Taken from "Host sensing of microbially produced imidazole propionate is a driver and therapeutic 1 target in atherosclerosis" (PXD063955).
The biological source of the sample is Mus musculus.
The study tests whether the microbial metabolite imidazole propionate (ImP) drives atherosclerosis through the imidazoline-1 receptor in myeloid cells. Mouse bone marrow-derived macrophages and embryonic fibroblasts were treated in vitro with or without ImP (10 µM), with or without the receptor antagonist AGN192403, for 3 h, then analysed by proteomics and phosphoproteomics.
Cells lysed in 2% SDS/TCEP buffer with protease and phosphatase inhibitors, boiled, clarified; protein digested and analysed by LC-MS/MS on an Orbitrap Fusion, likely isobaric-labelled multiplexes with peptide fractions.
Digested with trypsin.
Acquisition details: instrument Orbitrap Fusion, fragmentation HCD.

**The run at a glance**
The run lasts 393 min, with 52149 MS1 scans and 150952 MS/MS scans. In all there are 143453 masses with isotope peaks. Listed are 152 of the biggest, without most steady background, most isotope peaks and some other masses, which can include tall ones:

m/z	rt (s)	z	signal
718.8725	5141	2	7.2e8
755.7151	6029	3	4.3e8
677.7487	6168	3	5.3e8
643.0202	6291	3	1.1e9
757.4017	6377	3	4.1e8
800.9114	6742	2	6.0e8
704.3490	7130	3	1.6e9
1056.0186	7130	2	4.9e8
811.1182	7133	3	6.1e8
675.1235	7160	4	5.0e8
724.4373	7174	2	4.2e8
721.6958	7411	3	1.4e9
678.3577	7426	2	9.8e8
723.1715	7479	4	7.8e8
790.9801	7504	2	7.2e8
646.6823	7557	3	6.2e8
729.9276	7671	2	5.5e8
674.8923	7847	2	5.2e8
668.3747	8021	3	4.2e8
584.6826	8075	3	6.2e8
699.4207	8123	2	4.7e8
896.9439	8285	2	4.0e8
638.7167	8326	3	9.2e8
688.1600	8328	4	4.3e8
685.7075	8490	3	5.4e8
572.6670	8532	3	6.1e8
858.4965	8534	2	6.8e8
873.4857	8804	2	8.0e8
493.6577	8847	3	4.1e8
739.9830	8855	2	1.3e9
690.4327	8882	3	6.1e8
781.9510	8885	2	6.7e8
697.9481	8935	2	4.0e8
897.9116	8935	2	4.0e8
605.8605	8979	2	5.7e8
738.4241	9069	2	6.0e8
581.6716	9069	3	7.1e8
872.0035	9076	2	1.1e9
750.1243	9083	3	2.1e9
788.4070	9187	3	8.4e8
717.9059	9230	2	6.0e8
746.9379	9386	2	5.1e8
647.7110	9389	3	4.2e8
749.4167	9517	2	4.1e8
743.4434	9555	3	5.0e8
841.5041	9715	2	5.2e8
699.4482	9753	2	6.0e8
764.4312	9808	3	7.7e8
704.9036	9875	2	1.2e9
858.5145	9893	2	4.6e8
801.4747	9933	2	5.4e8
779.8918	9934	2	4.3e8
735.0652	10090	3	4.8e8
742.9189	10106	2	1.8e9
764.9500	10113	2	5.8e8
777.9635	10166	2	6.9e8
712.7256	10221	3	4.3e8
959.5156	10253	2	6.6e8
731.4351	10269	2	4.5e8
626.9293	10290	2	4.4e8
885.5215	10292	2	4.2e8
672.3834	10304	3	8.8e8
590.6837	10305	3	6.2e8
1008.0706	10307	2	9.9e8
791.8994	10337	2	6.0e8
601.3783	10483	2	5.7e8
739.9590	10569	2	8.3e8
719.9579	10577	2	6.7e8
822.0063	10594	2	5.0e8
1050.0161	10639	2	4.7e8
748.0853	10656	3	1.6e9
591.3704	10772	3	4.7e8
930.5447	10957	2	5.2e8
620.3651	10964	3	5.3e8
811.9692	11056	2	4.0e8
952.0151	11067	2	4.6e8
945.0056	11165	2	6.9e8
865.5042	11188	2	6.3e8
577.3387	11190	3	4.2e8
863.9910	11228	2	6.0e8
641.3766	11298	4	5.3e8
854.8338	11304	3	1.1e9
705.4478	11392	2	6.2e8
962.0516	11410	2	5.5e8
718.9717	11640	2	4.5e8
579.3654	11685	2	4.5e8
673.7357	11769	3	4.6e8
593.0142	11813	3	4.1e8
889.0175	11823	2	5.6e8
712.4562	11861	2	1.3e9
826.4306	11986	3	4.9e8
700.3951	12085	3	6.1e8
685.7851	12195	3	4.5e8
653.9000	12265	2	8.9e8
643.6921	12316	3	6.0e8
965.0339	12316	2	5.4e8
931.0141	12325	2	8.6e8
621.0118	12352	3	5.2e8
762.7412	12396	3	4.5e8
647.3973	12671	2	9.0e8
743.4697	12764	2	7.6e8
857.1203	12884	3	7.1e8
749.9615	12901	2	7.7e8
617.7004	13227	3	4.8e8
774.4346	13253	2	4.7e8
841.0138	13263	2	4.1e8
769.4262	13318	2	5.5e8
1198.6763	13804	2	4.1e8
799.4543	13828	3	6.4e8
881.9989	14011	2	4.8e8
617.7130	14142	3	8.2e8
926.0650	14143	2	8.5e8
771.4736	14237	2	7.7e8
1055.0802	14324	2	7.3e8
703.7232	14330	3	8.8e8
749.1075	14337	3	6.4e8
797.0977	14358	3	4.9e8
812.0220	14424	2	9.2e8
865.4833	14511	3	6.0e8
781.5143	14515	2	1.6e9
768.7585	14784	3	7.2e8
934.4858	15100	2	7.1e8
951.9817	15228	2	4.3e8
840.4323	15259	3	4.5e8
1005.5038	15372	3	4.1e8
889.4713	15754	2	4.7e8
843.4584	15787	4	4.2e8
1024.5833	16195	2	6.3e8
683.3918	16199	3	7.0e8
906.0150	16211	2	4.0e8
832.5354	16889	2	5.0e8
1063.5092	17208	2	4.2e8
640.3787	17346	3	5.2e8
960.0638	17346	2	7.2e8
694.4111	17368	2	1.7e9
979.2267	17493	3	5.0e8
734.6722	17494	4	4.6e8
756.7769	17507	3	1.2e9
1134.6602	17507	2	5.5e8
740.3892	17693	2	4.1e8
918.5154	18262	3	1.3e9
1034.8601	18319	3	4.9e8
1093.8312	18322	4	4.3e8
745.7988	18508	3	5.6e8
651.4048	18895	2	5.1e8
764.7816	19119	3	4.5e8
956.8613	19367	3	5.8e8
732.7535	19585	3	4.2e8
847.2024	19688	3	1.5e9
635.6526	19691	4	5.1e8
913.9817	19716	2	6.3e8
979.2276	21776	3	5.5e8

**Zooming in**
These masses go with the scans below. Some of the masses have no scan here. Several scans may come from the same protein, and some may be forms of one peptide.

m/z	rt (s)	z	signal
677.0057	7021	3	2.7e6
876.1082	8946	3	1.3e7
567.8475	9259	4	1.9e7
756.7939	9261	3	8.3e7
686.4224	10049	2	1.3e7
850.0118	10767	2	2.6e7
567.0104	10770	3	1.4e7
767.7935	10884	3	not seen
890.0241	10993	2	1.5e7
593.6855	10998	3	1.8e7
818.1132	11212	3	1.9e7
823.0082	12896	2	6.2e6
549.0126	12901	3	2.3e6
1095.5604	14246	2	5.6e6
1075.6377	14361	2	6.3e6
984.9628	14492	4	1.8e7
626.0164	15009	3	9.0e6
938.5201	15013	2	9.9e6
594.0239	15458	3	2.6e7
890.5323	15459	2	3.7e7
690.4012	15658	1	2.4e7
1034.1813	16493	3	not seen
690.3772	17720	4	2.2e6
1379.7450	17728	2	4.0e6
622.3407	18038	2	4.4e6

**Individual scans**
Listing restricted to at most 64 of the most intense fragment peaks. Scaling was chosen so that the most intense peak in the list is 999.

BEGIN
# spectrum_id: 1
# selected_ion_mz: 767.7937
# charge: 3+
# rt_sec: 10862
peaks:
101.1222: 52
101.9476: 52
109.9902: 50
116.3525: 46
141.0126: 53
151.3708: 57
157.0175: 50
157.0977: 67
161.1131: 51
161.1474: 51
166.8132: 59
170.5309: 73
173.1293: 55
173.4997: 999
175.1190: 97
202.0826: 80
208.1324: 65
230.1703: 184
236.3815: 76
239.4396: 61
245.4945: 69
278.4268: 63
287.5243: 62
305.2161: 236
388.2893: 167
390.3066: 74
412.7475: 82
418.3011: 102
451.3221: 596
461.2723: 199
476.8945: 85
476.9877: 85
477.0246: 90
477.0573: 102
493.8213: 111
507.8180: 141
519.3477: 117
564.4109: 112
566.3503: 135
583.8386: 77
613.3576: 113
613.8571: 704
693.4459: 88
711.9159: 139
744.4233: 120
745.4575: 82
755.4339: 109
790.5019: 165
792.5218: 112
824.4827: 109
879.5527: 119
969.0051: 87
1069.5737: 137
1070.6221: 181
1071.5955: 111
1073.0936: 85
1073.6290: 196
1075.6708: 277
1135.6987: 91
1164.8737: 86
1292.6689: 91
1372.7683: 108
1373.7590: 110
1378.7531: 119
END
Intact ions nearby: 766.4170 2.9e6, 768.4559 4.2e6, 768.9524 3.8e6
Call: (+304.21)-K(+304.21)NYPDPVSIIDK(+304.21) (99%)
Peak assignments: 451.32: y1 | 566.35: y2 | 792.52: y4 | 879.55: y5 | 1075.67: y7 | 507.82: b3++ | 613.86: b5++ | 711.92: b7++ | 755.43: b8++ | 305.22: tag ion

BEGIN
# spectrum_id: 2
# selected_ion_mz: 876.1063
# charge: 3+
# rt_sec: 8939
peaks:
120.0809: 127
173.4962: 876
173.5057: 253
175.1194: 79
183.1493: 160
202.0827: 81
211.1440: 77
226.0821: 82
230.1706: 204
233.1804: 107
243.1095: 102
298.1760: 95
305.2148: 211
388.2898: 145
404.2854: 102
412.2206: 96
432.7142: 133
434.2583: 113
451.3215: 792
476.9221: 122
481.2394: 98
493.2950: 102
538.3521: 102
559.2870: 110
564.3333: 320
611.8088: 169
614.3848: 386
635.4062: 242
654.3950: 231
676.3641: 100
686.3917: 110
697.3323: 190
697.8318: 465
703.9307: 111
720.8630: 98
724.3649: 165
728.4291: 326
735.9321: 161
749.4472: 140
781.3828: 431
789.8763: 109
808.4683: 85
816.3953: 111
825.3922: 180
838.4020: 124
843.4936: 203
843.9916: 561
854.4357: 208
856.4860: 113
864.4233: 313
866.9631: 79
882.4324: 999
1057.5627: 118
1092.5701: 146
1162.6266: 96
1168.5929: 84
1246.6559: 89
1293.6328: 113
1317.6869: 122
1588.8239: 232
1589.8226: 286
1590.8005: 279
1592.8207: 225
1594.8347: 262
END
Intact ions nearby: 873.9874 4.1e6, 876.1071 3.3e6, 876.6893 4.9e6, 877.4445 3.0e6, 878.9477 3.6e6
Call: (+304.21)-STAC(+57.02)GTPLSNFESNQNYK(+304.21) (99%)
Peak assignments: 451.32: y1 | 614.38: y2 | 728.43: y3 | 856.49: y4 | 1057.56: y6 | 493.30: b2 | 564.33: b3 | 724.36: b4 | 781.38: b5 | 882.43: b6 | 1092.57: b8 | 1168.59: y7-H2O | 864.42: b6-H2O | 854.44: a6 | 298.18: internal-PLS | 412.22: internal-PLSN | 559.29: internal-PLSNF | 120.08: Imm-F | 305.21: tag ion

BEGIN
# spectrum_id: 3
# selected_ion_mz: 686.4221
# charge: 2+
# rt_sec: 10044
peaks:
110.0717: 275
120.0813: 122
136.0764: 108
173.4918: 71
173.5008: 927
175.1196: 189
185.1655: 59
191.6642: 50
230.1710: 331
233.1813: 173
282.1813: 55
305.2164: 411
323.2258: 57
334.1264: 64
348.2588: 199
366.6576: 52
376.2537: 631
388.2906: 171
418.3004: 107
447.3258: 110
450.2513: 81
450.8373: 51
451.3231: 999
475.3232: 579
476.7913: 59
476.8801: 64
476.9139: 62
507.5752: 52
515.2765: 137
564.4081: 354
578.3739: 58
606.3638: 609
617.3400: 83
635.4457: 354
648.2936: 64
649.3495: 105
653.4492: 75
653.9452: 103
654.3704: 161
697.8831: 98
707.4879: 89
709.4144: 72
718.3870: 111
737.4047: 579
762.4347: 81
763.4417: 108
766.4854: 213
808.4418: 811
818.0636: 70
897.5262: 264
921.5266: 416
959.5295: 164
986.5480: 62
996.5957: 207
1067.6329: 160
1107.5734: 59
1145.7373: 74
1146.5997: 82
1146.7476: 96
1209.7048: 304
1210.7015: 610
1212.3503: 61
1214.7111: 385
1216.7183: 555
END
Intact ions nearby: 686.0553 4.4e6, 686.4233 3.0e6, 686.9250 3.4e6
Call: (+304.21)-AVMMAIK(+304.21) (99%)
Peak assignments: 451.32: y1 | 564.41: y2 | 635.45: y3 | 766.49: y4 | 897.53: y5 | 996.60: y6 | 376.25: b1 | 475.32: b2 | 606.36: b3 | 737.40: b4 | 808.44: b5 | 921.53: b6 | 348.26: a1 | 447.33: a2 | 578.37: a3 | 709.41: a4 | 334.13: internal-MMA | 305.22: tag ion

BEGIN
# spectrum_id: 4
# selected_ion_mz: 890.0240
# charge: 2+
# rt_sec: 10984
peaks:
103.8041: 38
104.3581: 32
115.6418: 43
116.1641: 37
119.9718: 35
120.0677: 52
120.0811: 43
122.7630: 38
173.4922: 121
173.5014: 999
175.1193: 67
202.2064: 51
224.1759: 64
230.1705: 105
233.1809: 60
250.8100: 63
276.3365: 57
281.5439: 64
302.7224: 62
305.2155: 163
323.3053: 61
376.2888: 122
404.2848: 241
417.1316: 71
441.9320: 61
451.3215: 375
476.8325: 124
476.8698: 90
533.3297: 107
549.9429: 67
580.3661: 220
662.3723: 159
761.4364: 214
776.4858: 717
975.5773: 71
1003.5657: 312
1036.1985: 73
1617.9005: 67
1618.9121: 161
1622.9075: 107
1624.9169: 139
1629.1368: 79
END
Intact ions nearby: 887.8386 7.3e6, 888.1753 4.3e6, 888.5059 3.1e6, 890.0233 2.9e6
Call: (+304.21)-VEEVELPVEK(+304.21) (99%)
Peak assignments: 451.32: y1 | 580.37: y2 | 776.49: y4 | 404.28: b1 | 533.33: b2 | 662.37: b3 | 761.44: b4 | 1003.57: b6 | 376.29: a1 | 975.58: a6 | 305.22: tag ion

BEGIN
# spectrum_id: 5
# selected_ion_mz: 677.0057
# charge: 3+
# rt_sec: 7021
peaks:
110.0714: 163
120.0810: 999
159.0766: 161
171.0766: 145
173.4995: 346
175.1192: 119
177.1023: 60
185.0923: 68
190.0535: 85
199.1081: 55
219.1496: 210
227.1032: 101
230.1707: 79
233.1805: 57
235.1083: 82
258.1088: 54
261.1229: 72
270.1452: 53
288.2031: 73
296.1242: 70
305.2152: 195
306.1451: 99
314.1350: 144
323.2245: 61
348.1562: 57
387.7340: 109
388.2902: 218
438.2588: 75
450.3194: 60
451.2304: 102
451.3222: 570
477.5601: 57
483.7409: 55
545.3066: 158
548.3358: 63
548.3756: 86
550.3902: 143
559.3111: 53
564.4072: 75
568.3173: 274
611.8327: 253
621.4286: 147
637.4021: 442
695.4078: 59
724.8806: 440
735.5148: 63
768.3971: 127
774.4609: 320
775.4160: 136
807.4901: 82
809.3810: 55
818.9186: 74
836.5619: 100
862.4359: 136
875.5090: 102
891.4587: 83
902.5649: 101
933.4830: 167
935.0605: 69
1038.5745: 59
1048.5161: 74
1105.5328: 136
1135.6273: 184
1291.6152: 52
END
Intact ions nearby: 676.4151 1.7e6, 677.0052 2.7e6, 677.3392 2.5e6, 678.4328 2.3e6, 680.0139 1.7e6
Call: TGFSTSPESPYTHWK(+304.21) (99%)
Peak assignments: 451.32: y1 | 637.40: y2 | 774.46: y3 | 387.73: y3++ | 875.51: y4 | 438.26: y4++ | 1038.57: y5 | 1135.63: y6 | 568.32: y6++ | 611.83: y7++ | 724.88: y9++ | 768.40: y10++ | 818.92: y11++ | 862.44: y12++ | 159.08: b2 | 306.15: b3 | 559.31: y6-H2O++ | 185.09: internal-SP | 199.11: internal-PE-CO | 227.10: internal-PE | 235.11: internal-FS | 261.12: internal-PY | 296.12: internal-SPE-H2O | 314.14: internal-SPE | 348.16: internal-SPY | 110.07: Imm-H | 120.08: Imm-F | 305.22: tag ion

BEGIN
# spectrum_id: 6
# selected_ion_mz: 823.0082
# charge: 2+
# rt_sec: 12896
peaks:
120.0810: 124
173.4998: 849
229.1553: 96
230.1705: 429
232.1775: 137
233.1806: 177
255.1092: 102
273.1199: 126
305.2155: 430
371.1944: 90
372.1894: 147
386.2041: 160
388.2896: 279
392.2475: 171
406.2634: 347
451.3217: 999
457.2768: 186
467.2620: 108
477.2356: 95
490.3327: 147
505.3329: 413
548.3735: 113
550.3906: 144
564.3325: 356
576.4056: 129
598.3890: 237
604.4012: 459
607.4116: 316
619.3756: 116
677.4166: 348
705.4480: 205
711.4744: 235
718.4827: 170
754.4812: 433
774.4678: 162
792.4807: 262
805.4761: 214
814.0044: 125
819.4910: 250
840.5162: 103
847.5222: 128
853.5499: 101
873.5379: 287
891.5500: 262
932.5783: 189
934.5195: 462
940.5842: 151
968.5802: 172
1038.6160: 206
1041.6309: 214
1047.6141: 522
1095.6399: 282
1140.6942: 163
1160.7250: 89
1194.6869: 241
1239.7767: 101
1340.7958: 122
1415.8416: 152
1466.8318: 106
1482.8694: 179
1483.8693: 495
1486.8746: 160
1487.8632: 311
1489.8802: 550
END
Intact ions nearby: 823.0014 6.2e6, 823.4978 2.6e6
Call: (+304.21)-TVVTSVFGVK(+304.21) (90%)
Peak assignments: 451.32: y1 | 550.39: y2 | 607.41: y3 | 754.48: y4 | 853.55: y5 | 940.58: y6 | 1041.63: y7 | 1140.69: y8 | 1239.78: y9 | 406.26: b1 | 505.33: b2 | 604.40: b3 | 705.45: b4 | 792.48: b5 | 891.55: b6 | 1038.62: b7 | 1095.64: b8 | 774.47: b5-H2O | 873.54: b6-H2O | 576.41: a3 | 814.00: parent-H2O++ | 120.08: Imm-F | 305.22: tag ion

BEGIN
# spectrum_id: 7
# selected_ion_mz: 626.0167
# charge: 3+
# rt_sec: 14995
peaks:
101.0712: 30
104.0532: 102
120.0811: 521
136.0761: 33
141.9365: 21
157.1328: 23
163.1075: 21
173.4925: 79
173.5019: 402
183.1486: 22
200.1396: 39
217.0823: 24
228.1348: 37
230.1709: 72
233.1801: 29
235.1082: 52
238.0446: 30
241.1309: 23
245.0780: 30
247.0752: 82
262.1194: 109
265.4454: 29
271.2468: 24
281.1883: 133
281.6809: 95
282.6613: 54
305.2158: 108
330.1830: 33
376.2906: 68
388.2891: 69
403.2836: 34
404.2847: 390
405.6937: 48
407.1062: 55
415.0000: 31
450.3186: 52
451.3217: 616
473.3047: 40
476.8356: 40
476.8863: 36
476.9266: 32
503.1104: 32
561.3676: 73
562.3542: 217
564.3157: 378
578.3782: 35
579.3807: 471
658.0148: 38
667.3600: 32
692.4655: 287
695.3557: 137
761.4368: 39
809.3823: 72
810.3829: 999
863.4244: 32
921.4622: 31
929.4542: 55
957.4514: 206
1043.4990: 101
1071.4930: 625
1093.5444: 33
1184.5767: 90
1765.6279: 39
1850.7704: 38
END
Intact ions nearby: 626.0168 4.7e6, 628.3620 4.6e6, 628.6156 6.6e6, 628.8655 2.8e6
Call: (+304.21)-VC(+57.02)MDFNIIQK(+304.21) (99%)
Peak assignments: 451.32: y1 | 579.38: y2 | 692.47: y3 | 404.28: b1 | 564.32: b2 | 695.36: b3 | 810.38: b4 | 957.45: b5 | 1071.49: b6 | 1184.58: b7 | 561.37: y2-H2O | 562.35: y2-NH3 | 281.68: y2-NH3++ | 376.29: a1 | 667.36: a3 | 929.45: a5 | 1043.50: a6 | 200.14: internal-NI-CO | 228.13: internal-NI | 247.08: internal-MD | 262.12: internal-FN | 407.11: internal-C(+57.02)MD | 101.07: Imm-Q | 104.05: Imm-M | 120.08: Imm-F | 305.22: tag ion

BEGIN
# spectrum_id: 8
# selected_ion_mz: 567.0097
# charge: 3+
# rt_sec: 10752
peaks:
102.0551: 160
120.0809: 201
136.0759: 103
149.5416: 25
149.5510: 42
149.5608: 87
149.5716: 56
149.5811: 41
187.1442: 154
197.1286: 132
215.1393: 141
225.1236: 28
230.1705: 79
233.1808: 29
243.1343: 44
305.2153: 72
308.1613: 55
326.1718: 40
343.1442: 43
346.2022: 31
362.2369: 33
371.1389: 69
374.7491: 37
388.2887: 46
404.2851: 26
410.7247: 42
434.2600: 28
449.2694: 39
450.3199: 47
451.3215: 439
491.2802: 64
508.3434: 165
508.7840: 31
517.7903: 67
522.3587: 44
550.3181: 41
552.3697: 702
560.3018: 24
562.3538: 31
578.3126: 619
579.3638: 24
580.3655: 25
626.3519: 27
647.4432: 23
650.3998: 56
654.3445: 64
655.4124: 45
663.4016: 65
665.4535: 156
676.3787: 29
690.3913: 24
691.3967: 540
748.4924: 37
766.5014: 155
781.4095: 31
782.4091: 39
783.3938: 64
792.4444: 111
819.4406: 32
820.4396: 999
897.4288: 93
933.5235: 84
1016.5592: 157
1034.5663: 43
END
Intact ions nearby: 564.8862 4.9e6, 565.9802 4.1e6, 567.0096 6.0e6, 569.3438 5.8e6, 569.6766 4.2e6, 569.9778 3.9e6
Call: (+304.21)-GSELEITLTK(+304.21) (99%)
Peak assignments: 451.32: y1 | 552.37: y2 | 665.45: y3 | 766.50: y4 | 362.24: b1 | 449.27: b2 | 578.31: b3 | 691.40: b4 | 820.44: b5 | 933.52: b6 | 1034.57: b7 | 647.44: y3-H2O | 748.49: y4-H2O | 374.75: y4-H2O++ | 560.30: b3-H2O | 1016.56: b7-H2O | 550.32: a3 | 663.40: a4 | 792.44: a5 | 187.14: internal-IT-CO | 197.13: internal-IT-H2O | 215.14: internal-IT | 225.12: internal-EL-H2O | 243.13: internal-EL | 102.06: Imm-E | 305.22: tag ion

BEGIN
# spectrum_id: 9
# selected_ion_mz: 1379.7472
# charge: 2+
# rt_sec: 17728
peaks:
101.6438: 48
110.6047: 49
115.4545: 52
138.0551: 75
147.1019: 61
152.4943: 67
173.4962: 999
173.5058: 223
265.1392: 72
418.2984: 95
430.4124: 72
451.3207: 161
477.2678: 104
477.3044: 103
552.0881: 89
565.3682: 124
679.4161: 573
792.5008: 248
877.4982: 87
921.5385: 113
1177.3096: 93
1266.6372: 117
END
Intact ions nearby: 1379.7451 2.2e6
Call: (+304.21)-LFLNETQTQEITEDIPMK(+304.21) (90%)
Peak assignments: 451.32: y1 | 679.42: y3 | 418.30: b1 | 565.37: b2 | 792.50: b4 | 921.54: b5

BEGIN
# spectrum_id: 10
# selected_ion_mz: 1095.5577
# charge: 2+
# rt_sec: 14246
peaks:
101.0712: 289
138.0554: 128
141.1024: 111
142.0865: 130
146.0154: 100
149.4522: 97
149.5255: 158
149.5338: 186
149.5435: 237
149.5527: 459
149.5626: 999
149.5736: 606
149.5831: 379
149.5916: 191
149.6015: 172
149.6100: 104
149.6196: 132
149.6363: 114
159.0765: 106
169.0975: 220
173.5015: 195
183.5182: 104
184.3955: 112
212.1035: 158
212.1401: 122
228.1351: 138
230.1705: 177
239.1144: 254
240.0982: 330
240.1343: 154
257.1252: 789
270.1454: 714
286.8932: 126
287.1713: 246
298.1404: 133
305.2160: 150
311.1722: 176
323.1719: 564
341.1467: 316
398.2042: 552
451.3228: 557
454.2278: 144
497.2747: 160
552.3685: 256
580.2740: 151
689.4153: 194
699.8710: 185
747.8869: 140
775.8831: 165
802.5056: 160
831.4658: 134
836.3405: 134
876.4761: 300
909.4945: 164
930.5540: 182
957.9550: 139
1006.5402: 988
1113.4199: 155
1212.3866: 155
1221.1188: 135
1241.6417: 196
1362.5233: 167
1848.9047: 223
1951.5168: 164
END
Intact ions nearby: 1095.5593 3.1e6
Call: (+42.01)-VQQVPENISFPAEEEK(+304.21) (90%)
Peak assignments: 451.32: y1 | 909.49: y5 | 1006.54: y6 | 142.09: b1 | 270.15: b2 | 398.20: b3 | 497.27: b4 | 298.14: internal-PAE | 341.15: internal-PEN | 454.23: internal-QVPE | 101.07: Imm-Q | 305.22: tag ion

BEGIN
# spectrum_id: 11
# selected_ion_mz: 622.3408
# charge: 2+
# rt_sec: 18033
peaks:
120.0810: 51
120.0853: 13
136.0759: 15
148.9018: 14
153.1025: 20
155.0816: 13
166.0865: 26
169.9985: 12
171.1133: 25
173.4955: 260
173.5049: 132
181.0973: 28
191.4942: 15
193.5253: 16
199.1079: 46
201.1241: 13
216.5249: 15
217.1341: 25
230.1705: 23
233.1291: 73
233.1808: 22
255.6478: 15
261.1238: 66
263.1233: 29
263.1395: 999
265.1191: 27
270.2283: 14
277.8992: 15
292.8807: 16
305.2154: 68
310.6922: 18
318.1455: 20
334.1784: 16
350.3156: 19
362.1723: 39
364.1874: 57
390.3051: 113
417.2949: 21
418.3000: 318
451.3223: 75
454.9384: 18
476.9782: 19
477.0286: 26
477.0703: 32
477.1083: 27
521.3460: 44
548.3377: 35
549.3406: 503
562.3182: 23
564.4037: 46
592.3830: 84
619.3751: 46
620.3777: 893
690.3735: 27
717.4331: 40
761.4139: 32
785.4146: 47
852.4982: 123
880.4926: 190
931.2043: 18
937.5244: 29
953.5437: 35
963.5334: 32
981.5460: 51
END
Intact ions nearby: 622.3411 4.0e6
Call: (+304.21)-LMAPYTPF (99%)
Peak assignments: 166.09: y1 | 263.14: y2 | 364.19: y3 | 418.30: b1 | 549.34: b2 | 620.38: b3 | 717.43: b4 | 880.49: b5 | 981.55: b6 | 963.53: b6-H2O | 390.31: a1 | 521.35: a2 | 592.38: a3 | 852.50: a5 | 953.54: a6 | 171.11: internal-TP-CO | 181.10: internal-TP-H2O | 199.11: internal-TP | 233.13: internal-PY-CO | 261.12: internal-PY | 265.12: internal-YT | 362.17: internal-PYT | 120.08: Imm-F | 136.08: Imm-Y | 305.22: tag ion

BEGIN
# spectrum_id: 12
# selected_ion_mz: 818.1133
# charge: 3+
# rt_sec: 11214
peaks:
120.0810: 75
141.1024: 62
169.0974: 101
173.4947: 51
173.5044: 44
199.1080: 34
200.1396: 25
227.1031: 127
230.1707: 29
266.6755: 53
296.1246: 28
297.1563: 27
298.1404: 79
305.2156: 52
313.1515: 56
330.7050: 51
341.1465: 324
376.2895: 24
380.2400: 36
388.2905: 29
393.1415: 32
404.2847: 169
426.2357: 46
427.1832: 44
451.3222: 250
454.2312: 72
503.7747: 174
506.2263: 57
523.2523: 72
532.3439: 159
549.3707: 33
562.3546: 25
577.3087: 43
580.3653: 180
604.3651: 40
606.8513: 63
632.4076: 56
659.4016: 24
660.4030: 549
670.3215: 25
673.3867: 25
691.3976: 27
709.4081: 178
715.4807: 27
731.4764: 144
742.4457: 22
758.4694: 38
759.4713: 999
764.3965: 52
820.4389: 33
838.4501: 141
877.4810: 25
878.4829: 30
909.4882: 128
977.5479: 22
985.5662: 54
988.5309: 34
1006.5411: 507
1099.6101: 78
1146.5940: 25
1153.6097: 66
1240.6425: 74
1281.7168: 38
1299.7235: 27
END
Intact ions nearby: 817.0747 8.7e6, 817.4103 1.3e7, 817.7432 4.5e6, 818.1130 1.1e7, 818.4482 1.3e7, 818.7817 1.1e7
Against scan 10, this peptide measures about 262.22 Da heavier. Recurring here: scan 10's y1, y5 and y6.
Call: (+304.21)-VQQVPENISFPAEEEK(+304.21) (99%)
Peak assignments: 451.32: y1 | 580.37: y2 | 709.41: y3 | 838.45: y4 | 909.49: y5 | 1006.54: y6 | 503.77: y6++ | 1153.61: y7 | 577.31: y7++ | 1240.64: y8 | 404.28: b1 | 532.34: b2 | 660.40: b3 | 759.47: b4 | 985.57: b6 | 1099.61: b7 | 1299.72: b9 | 562.35: y2-H2O | 691.40: y3-H2O | 820.44: y4-H2O | 988.53: y6-H2O | 742.45: b4-NH3 | 1281.72: b9-H2O | 376.29: a1 | 632.41: a3 | 731.48: a4 | 141.10: internal-PA-CO | 169.10: internal-PA | 199.11: internal-PE-CO | 227.10: internal-PE | 298.14: internal-PAE | 341.15: internal-PEN | 427.18: internal-PAEE | 454.23: internal-QVPE | 120.08: Imm-F | 305.22: tag ion

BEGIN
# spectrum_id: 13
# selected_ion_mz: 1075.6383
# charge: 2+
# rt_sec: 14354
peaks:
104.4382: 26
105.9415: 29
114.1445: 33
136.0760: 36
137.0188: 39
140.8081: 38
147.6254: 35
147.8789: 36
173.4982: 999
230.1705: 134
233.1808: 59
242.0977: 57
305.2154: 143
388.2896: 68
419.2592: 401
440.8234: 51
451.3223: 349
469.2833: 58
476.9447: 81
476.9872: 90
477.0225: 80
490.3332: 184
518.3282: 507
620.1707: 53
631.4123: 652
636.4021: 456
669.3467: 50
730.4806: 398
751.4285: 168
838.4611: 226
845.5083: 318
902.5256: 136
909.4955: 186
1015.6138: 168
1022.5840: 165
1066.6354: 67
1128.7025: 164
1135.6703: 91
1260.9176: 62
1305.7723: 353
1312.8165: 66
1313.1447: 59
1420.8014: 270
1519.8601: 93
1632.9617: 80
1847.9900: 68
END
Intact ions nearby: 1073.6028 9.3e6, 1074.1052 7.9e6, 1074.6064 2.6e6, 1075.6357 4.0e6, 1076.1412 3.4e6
Call: (+304.21)-NVIVN(+0.98)GLILASDGQK(+304.21) (99%)
Peak assignments: 451.32: y1 | 636.40: y3 | 751.43: y4 | 838.46: y5 | 909.50: y6 | 1022.58: y7 | 1135.67: y8 | 1305.77: y10 | 1420.80: y11 | 1519.86: y12 | 1632.96: y13 | 419.26: b1 | 518.33: b2 | 631.41: b3 | 730.48: b4 | 845.51: b5 | 902.53: b6 | 1015.61: b7 | 1128.70: b8 | 1312.82: b10 | 490.33: a2 | 1066.64: parent-H2O++ | 305.22: tag ion

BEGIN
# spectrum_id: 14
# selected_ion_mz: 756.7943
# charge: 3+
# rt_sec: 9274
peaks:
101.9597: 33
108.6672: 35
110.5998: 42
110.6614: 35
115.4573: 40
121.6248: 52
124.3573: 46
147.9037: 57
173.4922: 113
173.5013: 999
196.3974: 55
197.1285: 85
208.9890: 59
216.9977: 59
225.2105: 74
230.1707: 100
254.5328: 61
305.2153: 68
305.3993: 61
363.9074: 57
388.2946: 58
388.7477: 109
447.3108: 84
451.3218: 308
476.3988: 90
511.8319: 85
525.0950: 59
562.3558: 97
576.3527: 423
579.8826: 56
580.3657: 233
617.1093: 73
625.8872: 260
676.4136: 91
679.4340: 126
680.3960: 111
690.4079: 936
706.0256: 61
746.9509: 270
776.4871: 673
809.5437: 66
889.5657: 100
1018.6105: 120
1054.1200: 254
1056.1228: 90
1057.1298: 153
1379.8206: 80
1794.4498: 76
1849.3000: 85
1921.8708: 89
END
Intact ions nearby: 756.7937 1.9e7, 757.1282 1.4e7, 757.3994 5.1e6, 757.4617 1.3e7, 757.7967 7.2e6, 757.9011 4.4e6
Against scan 4, the neutral mass is about 489.33 Da heavier. The peaks in common include scan 4's y1, y2 and y4.
Call: (+304.21)-GK(+304.21)VEEVELPVEK(+304.21) (99%)
Peak assignments: 451.32: y1 | 580.37: y2 | 679.43: y3 | 776.49: y4 | 388.75: y4++ | 889.57: y5 | 1018.61: y6 | 447.31: b3++ | 511.83: b4++ | 576.35: b5++ | 625.89: b6++ | 1379.82: b7 | 690.41: b7++ | 746.95: b8++ | 562.36: y2-H2O | 197.13: internal-PV | 305.22: tag ion

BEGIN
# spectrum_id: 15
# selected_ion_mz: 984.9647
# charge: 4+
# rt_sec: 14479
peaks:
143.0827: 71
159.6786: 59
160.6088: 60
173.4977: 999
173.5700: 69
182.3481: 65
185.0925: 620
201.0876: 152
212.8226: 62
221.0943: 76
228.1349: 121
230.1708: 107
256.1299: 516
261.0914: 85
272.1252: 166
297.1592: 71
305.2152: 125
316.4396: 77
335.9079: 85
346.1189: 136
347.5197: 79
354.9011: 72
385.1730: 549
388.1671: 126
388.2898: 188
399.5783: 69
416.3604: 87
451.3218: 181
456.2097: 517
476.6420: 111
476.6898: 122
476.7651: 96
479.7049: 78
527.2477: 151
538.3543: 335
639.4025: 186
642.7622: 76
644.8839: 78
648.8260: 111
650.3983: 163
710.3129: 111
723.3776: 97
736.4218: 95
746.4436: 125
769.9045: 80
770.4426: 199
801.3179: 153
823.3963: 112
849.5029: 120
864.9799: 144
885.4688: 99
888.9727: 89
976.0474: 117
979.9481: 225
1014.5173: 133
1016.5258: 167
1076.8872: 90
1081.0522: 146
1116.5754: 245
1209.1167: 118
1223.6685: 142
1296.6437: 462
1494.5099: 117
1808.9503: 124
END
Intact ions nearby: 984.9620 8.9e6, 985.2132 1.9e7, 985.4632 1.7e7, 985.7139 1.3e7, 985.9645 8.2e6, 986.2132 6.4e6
Call: (+42.01)-AAAEAANC(+57.02)IMEVSC(+57.02)GQAESSEK(+304.21)PNAEDMTSK(+304.21) (99%)
Peak assignments: 451.32: y1 | 538.35: y2 | 639.40: y3 | 770.44: y4 | 885.47: y5 | 1014.52: y6 | 1296.64: y9 | 648.83: y9++ | 864.98: y10++ | 1016.53: y13++ | 1081.05: y14++ | 1116.58: y15++ | 1209.12: y17++ | 185.09: b2 | 256.13: b3 | 385.17: b4 | 456.21: b5 | 527.25: b6 | 801.32: b8 | 228.13: a3 | 143.08: internal-AA | 201.09: internal-AE | 261.09: internal-ME | 272.13: internal-AAE | 346.12: internal-ANC(+57.02) | 388.17: internal-NC(+57.02)I | 736.42: internal-SSEK(+304.21) | 746.44: internal-SEK(+304.21)P | 305.22: tag ion

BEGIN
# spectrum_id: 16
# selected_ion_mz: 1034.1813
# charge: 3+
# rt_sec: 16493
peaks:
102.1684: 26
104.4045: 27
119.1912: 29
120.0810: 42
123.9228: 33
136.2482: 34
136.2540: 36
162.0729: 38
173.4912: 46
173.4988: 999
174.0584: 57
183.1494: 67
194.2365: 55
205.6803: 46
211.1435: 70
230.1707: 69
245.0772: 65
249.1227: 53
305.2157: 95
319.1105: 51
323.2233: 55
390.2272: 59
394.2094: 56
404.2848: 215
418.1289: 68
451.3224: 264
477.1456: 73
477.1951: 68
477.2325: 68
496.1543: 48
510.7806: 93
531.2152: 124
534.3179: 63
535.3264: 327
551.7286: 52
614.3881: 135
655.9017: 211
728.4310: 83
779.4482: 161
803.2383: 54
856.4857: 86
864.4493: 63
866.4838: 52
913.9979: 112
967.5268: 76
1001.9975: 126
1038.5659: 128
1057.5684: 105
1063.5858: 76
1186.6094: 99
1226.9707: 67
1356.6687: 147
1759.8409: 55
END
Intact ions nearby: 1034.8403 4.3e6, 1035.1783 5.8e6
Relative to scan 2, this peptide measures about 474.22 Da heavier. The peaks in common include that scan's y1, y2, y3, y4 and y6. Shifted by that mass: scan 2's b2 to 967.53 (b6 here), b3 to 1038.57 (b7 here), b6 to 1356.67 (b10 here).
Call: (+304.21)-VMPFSTAC(+57.02)GTPLSNFESNQNYK(+304.21) (99%)
Peak assignments: 451.32: y1 | 614.39: y2 | 728.43: y3 | 856.49: y4 | 1057.57: y6 | 1186.61: y7 | 404.28: b1 | 535.33: b2 | 779.45: b4 | 866.48: b5 | 967.53: b6 | 1038.57: b7 | 1356.67: b10 | 319.11: internal-C(+57.02)GT | 120.08: Imm-F | 305.22: tag ion

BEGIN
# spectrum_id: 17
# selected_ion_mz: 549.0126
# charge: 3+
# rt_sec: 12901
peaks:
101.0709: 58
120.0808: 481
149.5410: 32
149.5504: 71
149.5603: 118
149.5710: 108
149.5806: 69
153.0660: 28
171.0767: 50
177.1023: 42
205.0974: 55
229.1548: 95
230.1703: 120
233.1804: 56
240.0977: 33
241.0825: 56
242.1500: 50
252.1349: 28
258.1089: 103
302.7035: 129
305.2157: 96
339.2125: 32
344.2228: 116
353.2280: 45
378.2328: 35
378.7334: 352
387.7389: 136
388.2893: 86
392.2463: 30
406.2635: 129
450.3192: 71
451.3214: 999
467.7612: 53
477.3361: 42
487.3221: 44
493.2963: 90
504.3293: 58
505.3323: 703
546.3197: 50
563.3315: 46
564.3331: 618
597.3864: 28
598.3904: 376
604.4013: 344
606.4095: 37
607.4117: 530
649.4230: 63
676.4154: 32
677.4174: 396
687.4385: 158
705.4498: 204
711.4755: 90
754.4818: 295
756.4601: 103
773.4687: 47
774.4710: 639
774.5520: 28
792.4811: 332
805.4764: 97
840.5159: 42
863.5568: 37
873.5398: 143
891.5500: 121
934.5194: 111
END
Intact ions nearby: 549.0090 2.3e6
The same neutral mass as scan 6, at another charge and at about the same time. Recurring here: scan 6's b2, b3, b4, b5, b6, y1, y3 and y4.
Call: (+304.21)-TVVTSVFGVK(+304.21) (99%)
Peak assignments: 451.32: y1 | 607.41: y3 | 754.48: y4 | 406.26: b1 | 505.33: b2 | 604.40: b3 | 705.45: b4 | 792.48: b5 | 891.55: b6 | 487.32: b2-H2O | 687.44: b4-H2O | 774.47: b5-H2O | 873.54: b6-H2O | 477.34: a2 | 863.56: a6 | 177.10: internal-FG-CO | 205.10: internal-FG | 120.08: Imm-F | 305.22: tag ion

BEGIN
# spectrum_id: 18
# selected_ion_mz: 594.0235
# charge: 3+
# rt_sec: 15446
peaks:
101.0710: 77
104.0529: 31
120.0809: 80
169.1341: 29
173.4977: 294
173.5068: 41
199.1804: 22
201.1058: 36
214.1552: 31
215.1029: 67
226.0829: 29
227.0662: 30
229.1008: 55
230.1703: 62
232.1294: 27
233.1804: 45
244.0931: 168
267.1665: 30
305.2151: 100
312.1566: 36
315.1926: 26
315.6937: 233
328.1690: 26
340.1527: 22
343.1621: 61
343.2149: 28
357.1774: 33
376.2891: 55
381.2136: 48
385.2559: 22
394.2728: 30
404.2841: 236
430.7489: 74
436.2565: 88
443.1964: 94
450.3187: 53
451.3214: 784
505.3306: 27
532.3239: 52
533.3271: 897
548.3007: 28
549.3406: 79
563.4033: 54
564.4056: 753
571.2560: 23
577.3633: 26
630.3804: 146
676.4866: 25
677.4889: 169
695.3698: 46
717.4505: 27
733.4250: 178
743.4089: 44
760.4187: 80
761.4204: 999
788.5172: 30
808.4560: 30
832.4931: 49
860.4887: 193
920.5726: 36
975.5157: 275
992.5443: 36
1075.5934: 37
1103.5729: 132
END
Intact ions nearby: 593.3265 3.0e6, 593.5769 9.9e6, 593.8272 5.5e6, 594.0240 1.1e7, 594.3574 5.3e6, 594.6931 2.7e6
Call: (+304.21)-VEPMVDQLLK(+304.21) (99%)
Peak assignments: 451.32: y1 | 564.41: y2 | 677.49: y3 | 920.57: y5 | 404.28: b1 | 533.33: b2 | 630.38: b3 | 761.42: b4 | 860.49: b5 | 975.52: b6 | 1103.57: b7 | 788.52: y4-NH3 | 743.41: b4-H2O | 376.29: a1 | 505.33: a2 | 733.43: a4 | 832.49: a5 | 201.11: internal-PM-CO | 215.10: internal-VD | 229.10: internal-PM | 244.09: internal-DQ | 328.17: internal-PMV | 343.16: internal-VDQ | 357.18: internal-DQL | 443.20: internal-PMVD | 571.26: internal-PMVDQ | 101.07: Imm-Q | 104.05: Imm-M | 305.22: tag ion

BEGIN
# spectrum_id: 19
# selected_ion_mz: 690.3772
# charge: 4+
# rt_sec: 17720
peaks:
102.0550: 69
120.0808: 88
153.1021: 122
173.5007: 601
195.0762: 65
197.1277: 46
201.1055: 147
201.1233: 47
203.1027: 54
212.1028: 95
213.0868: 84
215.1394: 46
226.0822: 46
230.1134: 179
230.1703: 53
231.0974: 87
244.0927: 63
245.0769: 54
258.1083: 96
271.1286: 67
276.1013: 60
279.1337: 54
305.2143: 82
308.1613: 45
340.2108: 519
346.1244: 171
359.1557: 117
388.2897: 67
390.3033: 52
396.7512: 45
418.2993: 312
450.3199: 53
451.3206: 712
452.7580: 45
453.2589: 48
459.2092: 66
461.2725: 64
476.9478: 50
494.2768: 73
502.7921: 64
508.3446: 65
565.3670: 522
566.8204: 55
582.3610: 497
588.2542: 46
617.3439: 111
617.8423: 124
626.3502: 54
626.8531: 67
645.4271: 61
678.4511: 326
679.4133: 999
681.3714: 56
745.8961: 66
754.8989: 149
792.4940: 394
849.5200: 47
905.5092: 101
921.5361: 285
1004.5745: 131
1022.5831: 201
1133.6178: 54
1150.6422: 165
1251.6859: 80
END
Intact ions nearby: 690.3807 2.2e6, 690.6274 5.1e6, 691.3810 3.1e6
The same neutral mass as scan 9, at another charge and at about the same time. Shared peaks include that scan's b1, b2, b4, b5, y1 and y3.
Call: (+304.21)-LFLNETQTQEITEDIPMK(+304.21) (99%)
Peak assignments: 451.32: y1 | 582.36: y2 | 679.41: y3 | 340.21: y3++ | 396.75: y4++ | 418.30: b1 | 565.37: b2 | 678.45: b3 | 792.49: b4 | 921.54: b5 | 1022.58: b6 | 1150.64: b7 | 1251.69: b8 | 617.34: y8-NH3++ | 681.37: y9-H2O++ | 745.90: y10-NH3++ | 1004.57: b6-H2O | 1133.62: b7-NH3 | 390.30: a1 | 197.13: internal-IT-H2O | 203.10: internal-ET-CO | 212.10: internal-TQ-H2O | 213.09: internal-ET-H2O | 215.14: internal-IT | 226.08: internal-NE-H2O | 230.11: internal-TQ | 231.10: internal-ET | 244.09: internal-NE | 245.08: internal-ED | 258.11: internal-QE | 346.12: internal-TED | 359.16: internal-ETQ | 459.21: internal-ITED | 102.06: Imm-E | 120.08: Imm-F | 305.21: tag ion | 617.84: y8-NH3++ M+1

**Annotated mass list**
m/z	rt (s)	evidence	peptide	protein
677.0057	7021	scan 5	TGFSTSPESPYTHWK(+304.21)	Prmt1
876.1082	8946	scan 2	(+304.21)-STAC(+57.02)GTPLSNFESNQNYK(+304.21)	Iars1
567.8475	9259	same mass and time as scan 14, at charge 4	(+304.21)-GK(+304.21)VEEVELPVEK(+304.21)	Prmt1 (or a close relative)
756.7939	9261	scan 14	(+304.21)-GK(+304.21)VEEVELPVEK(+304.21)	Prmt1 (or a close relative)
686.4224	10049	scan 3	(+304.21)-AVMMAIK(+304.21)	Iars1
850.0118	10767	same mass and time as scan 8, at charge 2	(+304.21)-GSELEITLTK(+304.21)	Iars1
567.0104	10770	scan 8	(+304.21)-GSELEITLTK(+304.21)	Iars1
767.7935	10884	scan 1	(+304.21)-K(+304.21)NYPDPVSIIDK(+304.21)	Iars1
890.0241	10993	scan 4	(+304.21)-VEEVELPVEK(+304.21)	Prmt1 (or a close relative)
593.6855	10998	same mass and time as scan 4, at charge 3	(+304.21)-VEEVELPVEK(+304.21)	Prmt1 (or a close relative)
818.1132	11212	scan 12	(+304.21)-VQQVPENISFPAEEEK(+304.21)	Iars1
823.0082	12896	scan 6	(+304.21)-TVVTSVFGVK(+304.21)	Iars1
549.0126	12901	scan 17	(+304.21)-TVVTSVFGVK(+304.21)	Iars1
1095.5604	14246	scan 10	(+42.01)-VQQVPENISFPAEEEK(+304.21)	Iars1
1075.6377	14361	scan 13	(+304.21)-NVIVN(+0.98)GLILASDGQK(+304.21)	Iars1
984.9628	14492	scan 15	(+42.01)-AAAEAANC(+57.02)IMEVSC(+57.02)GQAESSEK(+304.21)PNAEDMTSK(+304.21)	a variant or close relative of Prmt1
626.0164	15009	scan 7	(+304.21)-VC(+57.02)MDFNIIQK(+304.21)	Iars1
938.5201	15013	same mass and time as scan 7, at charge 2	(+304.21)-VC(+57.02)MDFNIIQK(+304.21)	Iars1
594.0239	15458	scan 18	(+304.21)-VEPMVDQLLK(+304.21)	Iars1
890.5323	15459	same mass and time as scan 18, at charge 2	(+304.21)-VEPMVDQLLK(+304.21)	Iars1
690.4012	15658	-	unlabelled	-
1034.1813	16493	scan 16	(+304.21)-VMPFSTAC(+57.02)GTPLSNFESNQNYK(+304.21)	Iars1
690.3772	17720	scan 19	(+304.21)-LFLNETQTQEITEDIPMK(+304.21)	Iars1
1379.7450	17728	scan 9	(+304.21)-LFLNETQTQEITEDIPMK(+304.21)	Iars1
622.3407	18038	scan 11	(+304.21)-LMAPYTPF	Iars1

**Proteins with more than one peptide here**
- Scans 1, 2, 3, 6, 7, 8, 9, 10, 11, 12, 13, 16, 17, 18 and 19: 12 peptides of Isoleucine--tRNA ligase, cytoplasmic (Iars1, Q8BU30). These scans cover residues 2-17, 178-199, 335-344, 419-428, 586-600, 606-617, 768-775, 911-917, 1062-1071, 1116-1125 and 1227-1244 of its 1262 residues.
- Scans 4, 5, 14 and 15: 4 peptides of Protein arginine N-methyltransferase 1 (Prmt1, Q9JIF0) or of its close relatives.